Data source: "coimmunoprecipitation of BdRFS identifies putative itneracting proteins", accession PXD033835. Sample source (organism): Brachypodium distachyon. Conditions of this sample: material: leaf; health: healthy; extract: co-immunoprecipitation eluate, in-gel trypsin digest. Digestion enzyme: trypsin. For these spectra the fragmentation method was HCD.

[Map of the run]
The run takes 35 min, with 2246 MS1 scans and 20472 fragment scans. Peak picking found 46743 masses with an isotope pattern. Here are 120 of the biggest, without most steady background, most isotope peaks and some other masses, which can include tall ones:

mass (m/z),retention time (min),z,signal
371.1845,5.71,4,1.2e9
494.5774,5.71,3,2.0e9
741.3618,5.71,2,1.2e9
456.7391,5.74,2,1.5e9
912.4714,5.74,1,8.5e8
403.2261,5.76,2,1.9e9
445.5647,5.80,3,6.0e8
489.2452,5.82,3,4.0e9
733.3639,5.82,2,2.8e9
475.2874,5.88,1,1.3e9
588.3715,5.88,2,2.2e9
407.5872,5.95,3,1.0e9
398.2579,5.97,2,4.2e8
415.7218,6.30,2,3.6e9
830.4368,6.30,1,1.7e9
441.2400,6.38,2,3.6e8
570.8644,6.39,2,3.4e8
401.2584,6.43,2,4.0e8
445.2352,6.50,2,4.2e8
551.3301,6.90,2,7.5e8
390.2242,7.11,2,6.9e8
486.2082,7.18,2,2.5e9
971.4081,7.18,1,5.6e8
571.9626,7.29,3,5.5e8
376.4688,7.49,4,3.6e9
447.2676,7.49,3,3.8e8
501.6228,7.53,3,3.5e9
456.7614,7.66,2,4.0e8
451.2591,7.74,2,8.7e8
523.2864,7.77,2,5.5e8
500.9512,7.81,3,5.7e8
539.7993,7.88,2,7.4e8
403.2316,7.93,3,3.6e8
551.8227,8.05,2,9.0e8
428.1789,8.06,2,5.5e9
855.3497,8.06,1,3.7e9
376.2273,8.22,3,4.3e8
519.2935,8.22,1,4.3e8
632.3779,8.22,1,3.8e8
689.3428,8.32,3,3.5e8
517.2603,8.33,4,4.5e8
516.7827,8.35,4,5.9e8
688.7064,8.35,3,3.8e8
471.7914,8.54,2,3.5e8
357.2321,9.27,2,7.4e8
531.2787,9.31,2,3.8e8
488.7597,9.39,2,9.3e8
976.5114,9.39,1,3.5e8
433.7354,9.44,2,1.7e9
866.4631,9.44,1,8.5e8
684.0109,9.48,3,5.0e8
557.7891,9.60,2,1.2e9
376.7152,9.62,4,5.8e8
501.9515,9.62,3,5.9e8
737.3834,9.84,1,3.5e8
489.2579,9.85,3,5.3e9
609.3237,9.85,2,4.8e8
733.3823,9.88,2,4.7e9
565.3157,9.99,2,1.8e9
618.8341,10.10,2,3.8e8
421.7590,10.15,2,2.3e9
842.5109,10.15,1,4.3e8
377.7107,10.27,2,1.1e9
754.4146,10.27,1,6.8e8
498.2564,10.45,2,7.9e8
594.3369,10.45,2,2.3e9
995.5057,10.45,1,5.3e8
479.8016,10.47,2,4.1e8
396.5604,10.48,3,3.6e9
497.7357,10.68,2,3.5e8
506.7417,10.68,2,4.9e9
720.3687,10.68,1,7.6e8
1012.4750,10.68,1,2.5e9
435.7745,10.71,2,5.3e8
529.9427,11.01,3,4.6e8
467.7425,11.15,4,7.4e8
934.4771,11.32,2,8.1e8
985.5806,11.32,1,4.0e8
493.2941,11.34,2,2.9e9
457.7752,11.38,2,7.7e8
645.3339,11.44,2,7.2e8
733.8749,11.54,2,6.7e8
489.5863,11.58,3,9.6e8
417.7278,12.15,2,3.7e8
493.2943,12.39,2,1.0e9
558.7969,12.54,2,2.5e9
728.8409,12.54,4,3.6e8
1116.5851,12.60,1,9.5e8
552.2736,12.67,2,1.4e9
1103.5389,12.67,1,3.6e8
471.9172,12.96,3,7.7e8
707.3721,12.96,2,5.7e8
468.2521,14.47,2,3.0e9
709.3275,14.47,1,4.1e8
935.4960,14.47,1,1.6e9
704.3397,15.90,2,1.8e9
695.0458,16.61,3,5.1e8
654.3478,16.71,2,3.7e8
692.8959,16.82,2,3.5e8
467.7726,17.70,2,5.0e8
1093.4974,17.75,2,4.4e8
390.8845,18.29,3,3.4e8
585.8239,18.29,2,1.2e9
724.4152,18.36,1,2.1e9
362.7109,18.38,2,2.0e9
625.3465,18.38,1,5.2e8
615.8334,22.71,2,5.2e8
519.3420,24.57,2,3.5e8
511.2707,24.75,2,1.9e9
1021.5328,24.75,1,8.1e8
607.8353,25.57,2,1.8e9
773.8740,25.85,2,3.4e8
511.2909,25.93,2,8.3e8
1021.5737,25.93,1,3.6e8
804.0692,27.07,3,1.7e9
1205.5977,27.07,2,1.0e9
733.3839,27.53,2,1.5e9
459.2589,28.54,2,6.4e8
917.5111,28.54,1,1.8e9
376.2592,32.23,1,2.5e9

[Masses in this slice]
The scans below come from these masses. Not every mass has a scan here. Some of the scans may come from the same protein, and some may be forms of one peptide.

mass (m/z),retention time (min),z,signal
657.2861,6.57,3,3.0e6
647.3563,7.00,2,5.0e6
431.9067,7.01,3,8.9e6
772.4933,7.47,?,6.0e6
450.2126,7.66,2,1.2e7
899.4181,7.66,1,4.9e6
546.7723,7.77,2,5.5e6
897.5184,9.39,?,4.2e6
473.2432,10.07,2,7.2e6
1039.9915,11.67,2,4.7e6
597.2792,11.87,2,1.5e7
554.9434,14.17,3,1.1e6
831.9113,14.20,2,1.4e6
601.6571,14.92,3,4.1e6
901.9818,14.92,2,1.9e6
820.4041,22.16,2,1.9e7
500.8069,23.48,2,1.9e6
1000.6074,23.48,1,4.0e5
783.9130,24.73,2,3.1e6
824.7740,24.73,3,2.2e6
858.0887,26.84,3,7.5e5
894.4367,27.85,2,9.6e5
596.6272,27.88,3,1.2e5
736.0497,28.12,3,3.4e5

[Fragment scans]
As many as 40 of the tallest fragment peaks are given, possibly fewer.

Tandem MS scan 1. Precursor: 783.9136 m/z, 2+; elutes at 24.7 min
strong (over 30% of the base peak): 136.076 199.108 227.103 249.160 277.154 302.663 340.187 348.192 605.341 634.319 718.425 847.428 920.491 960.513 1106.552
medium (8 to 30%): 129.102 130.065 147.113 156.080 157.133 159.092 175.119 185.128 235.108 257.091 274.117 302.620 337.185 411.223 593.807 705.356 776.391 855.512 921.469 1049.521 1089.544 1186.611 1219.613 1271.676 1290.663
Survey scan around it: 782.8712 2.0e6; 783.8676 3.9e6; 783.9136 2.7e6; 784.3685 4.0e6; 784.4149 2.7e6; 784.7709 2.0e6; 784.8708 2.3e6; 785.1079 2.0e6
Interpretation: LYALGESDLPYAVR (99%)
Peaks accounted for:
136.076  imm(Y)
157.133  internal AL-28
175.119  y1
185.128  internal AL
235.108  internal YA
249.160  a2
277.154  b2
348.192  b3
605.341  y5
718.425  y6
920.491  y8
1049.521  y9
1106.552  y10
1219.613  y11
1290.663  y12

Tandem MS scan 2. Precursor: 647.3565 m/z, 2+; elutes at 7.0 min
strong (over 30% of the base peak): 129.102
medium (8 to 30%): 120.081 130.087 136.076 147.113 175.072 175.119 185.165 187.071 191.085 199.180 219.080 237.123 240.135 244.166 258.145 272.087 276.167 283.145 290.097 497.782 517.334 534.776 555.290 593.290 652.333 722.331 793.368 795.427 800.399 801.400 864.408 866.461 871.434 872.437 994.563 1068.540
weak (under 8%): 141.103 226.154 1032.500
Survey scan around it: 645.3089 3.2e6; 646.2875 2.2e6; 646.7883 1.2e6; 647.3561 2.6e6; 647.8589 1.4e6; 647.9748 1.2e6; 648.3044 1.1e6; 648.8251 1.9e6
Interpretation: DAIKAYDKLEK (99%)
Peaks accounted for:
129.102  y1-18
130.087  y1-17
136.076  imm(Y)
147.113  y1
187.071  b2
258.145  y2-18
497.782  y8^2
517.334  y4
795.427  y6
866.461  y7
994.563  y8

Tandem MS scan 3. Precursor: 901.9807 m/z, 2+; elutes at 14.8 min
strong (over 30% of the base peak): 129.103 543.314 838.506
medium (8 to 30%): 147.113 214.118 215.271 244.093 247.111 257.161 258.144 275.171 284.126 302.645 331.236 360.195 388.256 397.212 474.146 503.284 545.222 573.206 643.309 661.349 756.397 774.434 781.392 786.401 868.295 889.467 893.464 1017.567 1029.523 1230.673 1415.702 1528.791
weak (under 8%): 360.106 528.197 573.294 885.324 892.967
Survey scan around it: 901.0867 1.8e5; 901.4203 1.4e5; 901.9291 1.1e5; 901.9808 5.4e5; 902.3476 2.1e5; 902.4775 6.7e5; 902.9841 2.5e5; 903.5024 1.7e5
Interpretation: KLSEDNVKDLSADLQK (99%)
Peaks accounted for:
129.103  y1-18
147.113  y1
257.161  y2-18
258.144  y2-17
275.171  y2
388.256  y3
503.284  y4
573.294  b5
661.349  y6
774.434  y7
781.392  y14^2
786.401  b7
889.467  y8
892.967  precursor-18^2
893.464  precursor-17^2
1017.567  y9
1029.523  b9
1230.673  y11
1415.702  b13
1528.791  b14

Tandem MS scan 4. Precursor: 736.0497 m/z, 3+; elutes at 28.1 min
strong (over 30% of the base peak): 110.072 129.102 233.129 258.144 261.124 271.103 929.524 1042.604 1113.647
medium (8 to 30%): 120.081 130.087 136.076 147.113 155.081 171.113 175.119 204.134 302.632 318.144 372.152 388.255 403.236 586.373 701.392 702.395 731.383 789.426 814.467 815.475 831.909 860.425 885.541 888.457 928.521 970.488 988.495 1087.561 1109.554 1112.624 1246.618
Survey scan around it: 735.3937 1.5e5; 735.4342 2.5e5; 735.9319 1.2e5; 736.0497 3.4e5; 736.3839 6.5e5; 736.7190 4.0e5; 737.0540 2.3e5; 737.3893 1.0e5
Interpretation: LGPYITDTVHFMNESILQK (90%)
Peaks accounted for:
110.072  imm(H)
120.081  imm(F)
129.102  y1-18
130.087  y1-17
136.076  imm(Y)
147.113  y1
171.113  b2
258.144  y2-17
318.144  internal GPY
388.255  y3
831.909  y14^2
888.457  y15^2
1109.554  y9
1246.618  y10

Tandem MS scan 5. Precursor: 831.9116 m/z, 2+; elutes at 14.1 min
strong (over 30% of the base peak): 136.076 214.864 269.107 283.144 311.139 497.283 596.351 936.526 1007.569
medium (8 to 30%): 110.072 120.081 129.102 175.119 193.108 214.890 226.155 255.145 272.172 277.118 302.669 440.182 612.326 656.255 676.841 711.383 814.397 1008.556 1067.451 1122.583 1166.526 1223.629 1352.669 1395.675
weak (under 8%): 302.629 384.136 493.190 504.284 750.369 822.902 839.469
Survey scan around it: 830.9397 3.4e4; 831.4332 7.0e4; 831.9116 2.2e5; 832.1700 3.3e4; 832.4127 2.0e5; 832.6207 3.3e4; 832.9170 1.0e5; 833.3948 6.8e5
Interpretation: YFETDAPKDVPGAPR (99%)
Peaks accounted for:
120.081  imm(F)
136.076  imm(Y)
175.119  y1
226.155  internal PK
255.145  y2-17
272.172  y2
277.118  internal FE
283.144  a2
311.139  b2
440.182  b3
493.190  internal FETD
497.283  y5
504.284  y10^2
596.351  y6
612.326  y12^2
656.255  b5
676.841  y13^2
711.383  y7
750.369  y14^2
822.902  precursor-18^2
839.469  y8
936.526  y9
1007.569  y10
1067.451  b9
1122.583  y11
1166.526  b10
1223.629  y12
1352.669  y13

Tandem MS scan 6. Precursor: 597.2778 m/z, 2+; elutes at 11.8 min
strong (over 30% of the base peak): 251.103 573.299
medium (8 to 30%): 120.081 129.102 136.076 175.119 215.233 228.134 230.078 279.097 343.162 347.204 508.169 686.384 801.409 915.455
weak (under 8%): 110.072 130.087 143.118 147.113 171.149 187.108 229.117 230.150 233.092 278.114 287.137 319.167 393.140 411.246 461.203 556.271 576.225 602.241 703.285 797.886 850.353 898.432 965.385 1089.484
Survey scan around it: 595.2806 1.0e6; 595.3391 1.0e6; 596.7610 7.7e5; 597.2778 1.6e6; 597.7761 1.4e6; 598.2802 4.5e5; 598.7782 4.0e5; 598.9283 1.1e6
Interpretation: DYNDLPETAR (99%)
Peaks accounted for:
136.076  imm(Y)
175.119  y1
229.117  internal DL
230.078  internal ND
251.103  a2
278.114  internal YN
279.097  b2
343.162  internal NDL
347.204  y3
393.140  b3
508.169  b4
556.271  y5-17
573.299  y5
686.384  y6
801.409  y7
898.432  y8-17
915.455  y8

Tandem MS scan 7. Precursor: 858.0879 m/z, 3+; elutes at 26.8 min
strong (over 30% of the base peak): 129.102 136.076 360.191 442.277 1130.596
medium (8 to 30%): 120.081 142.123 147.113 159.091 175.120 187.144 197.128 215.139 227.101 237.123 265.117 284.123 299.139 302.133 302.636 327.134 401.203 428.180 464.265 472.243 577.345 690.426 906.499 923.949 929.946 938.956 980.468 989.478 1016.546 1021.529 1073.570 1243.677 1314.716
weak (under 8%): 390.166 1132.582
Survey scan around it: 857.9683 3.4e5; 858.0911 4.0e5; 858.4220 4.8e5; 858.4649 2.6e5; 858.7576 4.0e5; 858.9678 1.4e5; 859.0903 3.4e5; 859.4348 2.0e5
Interpretation: LSEDNVKDLSADLQKLTDEYM[Oxidation]K as its M+1 isotope (25%); else LSEDN[Deamidated]VKDLSADLQKLTDEYM[Oxidation]K (5%)
Peaks accounted for (best match):
129.102  y1-18
136.076  imm(Y)
147.113  y1

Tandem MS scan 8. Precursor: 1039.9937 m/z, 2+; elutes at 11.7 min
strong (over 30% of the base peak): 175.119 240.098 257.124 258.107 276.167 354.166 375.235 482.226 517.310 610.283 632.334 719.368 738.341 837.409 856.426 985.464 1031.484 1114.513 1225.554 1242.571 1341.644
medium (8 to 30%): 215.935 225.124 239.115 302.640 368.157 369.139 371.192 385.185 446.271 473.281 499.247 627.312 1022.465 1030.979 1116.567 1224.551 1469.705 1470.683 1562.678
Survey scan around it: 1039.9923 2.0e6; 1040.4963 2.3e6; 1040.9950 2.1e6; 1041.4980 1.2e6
Interpretation: [Gln->pyro-Glu]-QIEQQQVQEEHSDAAVTR (99%)
Peaks accounted for:
175.119  y1
225.124  b2
240.098  internal EQ-18
257.124  internal QQ
258.107  internal EQ
276.167  y2
354.166  b3
371.192  internal IEQ
375.235  y3
385.185  internal QQQ
446.271  y4
482.226  b4
517.310  y5
610.283  b5
632.334  y6
719.368  y7
738.341  b6
837.409  b7
856.426  y8
985.464  y9
1030.979  precursor-18^2
1031.484  precursor-17^2
1114.513  y10
1224.551  y11-18
1225.554  y11-17
1242.571  y11
1341.644  y12
1469.705  y13
1562.678  b13

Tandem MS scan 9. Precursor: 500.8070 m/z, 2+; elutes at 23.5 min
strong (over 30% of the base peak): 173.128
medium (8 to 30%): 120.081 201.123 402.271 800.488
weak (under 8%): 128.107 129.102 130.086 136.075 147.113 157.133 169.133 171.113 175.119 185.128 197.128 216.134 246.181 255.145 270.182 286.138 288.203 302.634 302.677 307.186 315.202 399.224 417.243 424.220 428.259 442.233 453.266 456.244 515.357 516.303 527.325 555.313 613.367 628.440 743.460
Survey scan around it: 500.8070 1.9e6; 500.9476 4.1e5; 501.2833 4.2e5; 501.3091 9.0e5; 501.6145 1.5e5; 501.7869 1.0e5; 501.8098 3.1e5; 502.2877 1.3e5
Interpretation: SIGDLIGVVK (99%)
Peaks accounted for:
129.102  y1-18
130.086  y1-17
147.113  y1
171.113  internal IG
173.128  a2
201.123  b2
246.181  y2
270.182  internal IGV
286.138  internal IGD
399.224  internal IGDL
402.271  y4
515.357  y5
628.440  y6
743.460  y7
800.488  y8

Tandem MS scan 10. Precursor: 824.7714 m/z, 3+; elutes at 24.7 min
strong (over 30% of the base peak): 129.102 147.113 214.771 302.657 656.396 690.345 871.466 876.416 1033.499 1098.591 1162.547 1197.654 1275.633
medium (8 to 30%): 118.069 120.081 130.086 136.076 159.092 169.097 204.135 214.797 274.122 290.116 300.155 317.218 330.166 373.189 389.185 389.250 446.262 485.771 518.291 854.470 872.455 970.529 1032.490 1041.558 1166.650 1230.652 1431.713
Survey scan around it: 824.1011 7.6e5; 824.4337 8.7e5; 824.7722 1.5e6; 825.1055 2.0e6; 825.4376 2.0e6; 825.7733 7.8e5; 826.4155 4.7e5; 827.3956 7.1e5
Interpretation: GRLESLSQVAGVLGTQWGDEGKGK (99%)
Peaks accounted for:
129.102  y1-18
130.086  y1-17
147.113  y1
159.092  imm(W)
204.135  y2
330.166  internal LES
389.250  y4
485.771  b9^2
518.291  y5
690.345  y7
871.466  b8
876.416  y8
970.529  b9
1033.499  b20-18^2
1041.558  b10
1098.591  b11
1162.547  y11
1197.654  b12
1275.633  y12
1431.713  y14

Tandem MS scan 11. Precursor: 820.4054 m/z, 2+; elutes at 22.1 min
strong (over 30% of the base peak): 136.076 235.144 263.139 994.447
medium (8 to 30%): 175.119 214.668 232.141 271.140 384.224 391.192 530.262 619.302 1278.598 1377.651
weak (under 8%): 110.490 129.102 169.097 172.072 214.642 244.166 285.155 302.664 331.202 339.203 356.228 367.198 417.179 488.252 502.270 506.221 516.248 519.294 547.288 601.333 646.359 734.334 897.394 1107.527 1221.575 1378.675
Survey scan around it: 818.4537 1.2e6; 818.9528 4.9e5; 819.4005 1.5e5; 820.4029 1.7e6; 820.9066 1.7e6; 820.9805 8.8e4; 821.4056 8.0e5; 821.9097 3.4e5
Interpretation: VYVGNLPYDIDSER (99%)
Peaks accounted for:
136.076  imm(Y)
172.072  internal GN
175.119  y1
235.144  a2
263.139  b2
271.140  internal VGN
285.155  internal GNL
384.224  internal VGNL
391.192  y3
488.252  internal NLPY
506.221  y4
516.248  b5-17
619.302  y5
646.359  b6
734.334  y6
897.394  y7
994.447  y8
1107.527  y9
1221.575  y10
1278.598  y11
1377.651  y12

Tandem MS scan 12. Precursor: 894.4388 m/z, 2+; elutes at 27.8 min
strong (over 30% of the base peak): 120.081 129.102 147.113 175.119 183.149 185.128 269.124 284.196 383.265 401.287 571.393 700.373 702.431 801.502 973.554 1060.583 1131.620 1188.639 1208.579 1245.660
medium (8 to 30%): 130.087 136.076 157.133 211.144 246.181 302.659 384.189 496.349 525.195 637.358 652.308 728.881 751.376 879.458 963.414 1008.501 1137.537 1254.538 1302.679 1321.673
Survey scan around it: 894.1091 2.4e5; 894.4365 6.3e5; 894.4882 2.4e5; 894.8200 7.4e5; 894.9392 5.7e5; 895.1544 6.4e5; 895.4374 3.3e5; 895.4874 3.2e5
Interpretation: ESDGPGGGASGDVMGLLLR (99%)
Peaks accounted for:
175.119  y1
269.124  internal GPGG
284.196  internal GLL
401.287  y3
525.195  b6-18
571.393  y5
700.373  y15^2
702.431  y6
728.881  y16^2
801.502  y7
973.554  y9
1060.583  y10
1131.620  y11
1188.639  y12
1245.660  y13
1302.679  y14

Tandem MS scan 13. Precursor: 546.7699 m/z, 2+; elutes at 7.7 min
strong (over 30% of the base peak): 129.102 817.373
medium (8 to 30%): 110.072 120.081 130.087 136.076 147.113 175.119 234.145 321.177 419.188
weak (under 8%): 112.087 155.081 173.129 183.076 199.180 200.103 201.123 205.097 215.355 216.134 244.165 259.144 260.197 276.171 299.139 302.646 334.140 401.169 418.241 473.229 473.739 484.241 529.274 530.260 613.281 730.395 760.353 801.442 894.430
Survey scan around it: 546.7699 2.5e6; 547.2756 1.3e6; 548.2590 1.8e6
Interpretation: FKGFEYSSK (90%)
Peaks accounted for:
120.081  imm(F)
129.102  y1-18
130.087  y1-17
136.076  imm(Y)
147.113  y1
205.097  internal GF
216.134  y2-18
234.145  y2
259.144  b2-17
276.171  b2
321.177  y3
334.140  internal GFE
484.241  y4
613.281  y5
760.353  y6
817.373  y7

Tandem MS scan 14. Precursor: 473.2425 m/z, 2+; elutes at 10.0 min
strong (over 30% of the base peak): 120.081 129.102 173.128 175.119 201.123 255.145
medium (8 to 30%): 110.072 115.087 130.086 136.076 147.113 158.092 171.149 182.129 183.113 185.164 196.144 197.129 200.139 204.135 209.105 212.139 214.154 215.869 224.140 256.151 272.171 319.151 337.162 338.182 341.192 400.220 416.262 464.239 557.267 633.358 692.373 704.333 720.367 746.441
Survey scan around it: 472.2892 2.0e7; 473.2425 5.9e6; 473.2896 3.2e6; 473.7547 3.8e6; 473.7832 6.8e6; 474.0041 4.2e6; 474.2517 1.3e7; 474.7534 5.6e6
Interpretation: QLFSEHGK (99%)
Peaks accounted for:
110.072  imm(H)
120.081  imm(F)
129.102  y1-18
130.086  y1-17
147.113  y1
204.135  y2
214.154  a2
224.140  b2-18
341.192  y3
464.239  precursor-18^2
557.267  y5
704.333  y6

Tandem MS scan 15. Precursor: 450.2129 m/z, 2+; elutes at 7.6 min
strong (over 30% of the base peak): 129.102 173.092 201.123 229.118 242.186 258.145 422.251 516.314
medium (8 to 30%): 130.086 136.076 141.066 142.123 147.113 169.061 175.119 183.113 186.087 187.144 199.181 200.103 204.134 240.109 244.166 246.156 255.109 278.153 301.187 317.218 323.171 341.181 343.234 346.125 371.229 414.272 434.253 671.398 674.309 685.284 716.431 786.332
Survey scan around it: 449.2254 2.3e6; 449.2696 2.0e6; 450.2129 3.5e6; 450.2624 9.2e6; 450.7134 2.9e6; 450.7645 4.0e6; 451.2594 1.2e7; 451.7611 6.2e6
Interpretation: LTDEYMK (90%)
Peaks accounted for:
129.102  y1-18
130.086  y1-17
136.076  imm(Y)
147.113  y1
187.144  a2
278.153  y2
685.284  y5
786.332  y6

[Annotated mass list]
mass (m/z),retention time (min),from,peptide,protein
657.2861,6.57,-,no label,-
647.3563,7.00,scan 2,DAIKAYDKLEK,"Ribosome-recycling factor, chloroplastic (I1GT88)"
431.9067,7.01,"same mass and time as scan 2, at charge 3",DAIKAYDKLEK,"Ribosome-recycling factor, chloroplastic (I1GT88)"
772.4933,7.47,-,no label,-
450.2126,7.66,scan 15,LTDEYMK,"Ribosome-recycling factor, chloroplastic (I1GT88)"
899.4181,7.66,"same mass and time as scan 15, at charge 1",LTDEYMK,"Ribosome-recycling factor, chloroplastic (I1GT88)"
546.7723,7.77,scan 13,FKGFEYSSK,"Adenylosuccinate synthetase, chloroplastic (A0A0Q3J734)"
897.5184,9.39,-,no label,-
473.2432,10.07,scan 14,QLFSEHGK,RRM domain-containing protein (I1ISY2)
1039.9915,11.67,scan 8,[Gln->pyro-Glu]-QIEQQQVQEEHSDAAVTR,Uncharacterized protein (I1ICZ4)
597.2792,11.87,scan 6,DYNDLPETAR,"Adenylosuccinate synthetase, chloroplastic (A0A0Q3J734)"
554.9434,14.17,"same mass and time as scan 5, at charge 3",YFETDAPKDVPGAPR,"Oxygen-dependent coproporphyrinogen-III oxidase, chloroplastic (I1J1N0)"
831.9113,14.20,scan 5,YFETDAPKDVPGAPR,"Oxygen-dependent coproporphyrinogen-III oxidase, chloroplastic (I1J1N0)"
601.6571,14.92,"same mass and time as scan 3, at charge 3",KLSEDNVKDLSADLQK,"Ribosome-recycling factor, chloroplastic (I1GT88)"
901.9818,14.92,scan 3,KLSEDNVKDLSADLQK,"Ribosome-recycling factor, chloroplastic (I1GT88)"
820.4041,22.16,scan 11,VYVGNLPYDIDSER,RRM domain-containing protein (I1ISY2)
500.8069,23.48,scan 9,SIGDLIGVVK,"Adenylosuccinate synthetase, chloroplastic (A0A0Q3J734)"
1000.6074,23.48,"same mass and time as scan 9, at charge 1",SIGDLIGVVK,"Adenylosuccinate synthetase, chloroplastic (A0A0Q3J734)"
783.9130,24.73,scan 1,LYALGESDLPYAVR,Uncharacterized protein (I1ICZ4)
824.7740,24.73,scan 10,GRLESLSQVAGVLGTQWGDEGKGK,"Adenylosuccinate synthetase, chloroplastic (A0A0Q3J734)"
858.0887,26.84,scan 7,LSEDNVKDLSADLQKLTDEYM[Oxidation]K as its M+1 isotope (only a guess),"Ribosome-recycling factor, chloroplastic (I1GT88), if the peptide is right"
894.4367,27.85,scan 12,ESDGPGGGASGDVMGLLLR,ATP-dependent Clp protease proteolytic subunit (I1I354)
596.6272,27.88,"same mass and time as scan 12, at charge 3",ESDGPGGGASGDVMGLLLR,ATP-dependent Clp protease proteolytic subunit (I1I354)
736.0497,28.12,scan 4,LGPYITDTVHFMNESILQK,"Adenylosuccinate synthetase, chloroplastic (A0A0Q3J734)"

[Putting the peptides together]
- Scans 1 and 8: 2 peptides of Uncharacterized protein (LOC100845393, I1ICZ4). These scans cover residues 73-90 and 299-312 of its 646 residues.
- Scans 2, 3 and 15: 3 peptides of Ribosome-recycling factor, chloroplastic (LOC100834081, I1GT88). These scans cover residues 215-225 and 228-250 of its 266 residues. Scan 7 may belong here too.
- Scans 4, 6, 9, 10 and 13: 5 peptides of Adenylosuccinate synthetase, chloroplastic (LOC100841380, A0A0Q3J734). These scans cover residues 87-110, 265-273, 289-307, 350-359 and 479-488 of its 517 residues.
- Scans 11 and 14: 2 peptides of RRM domain-containing protein (LOC100823320, I1ISY2). These scans cover residues 119-132 and 230-237 of its 296 residues.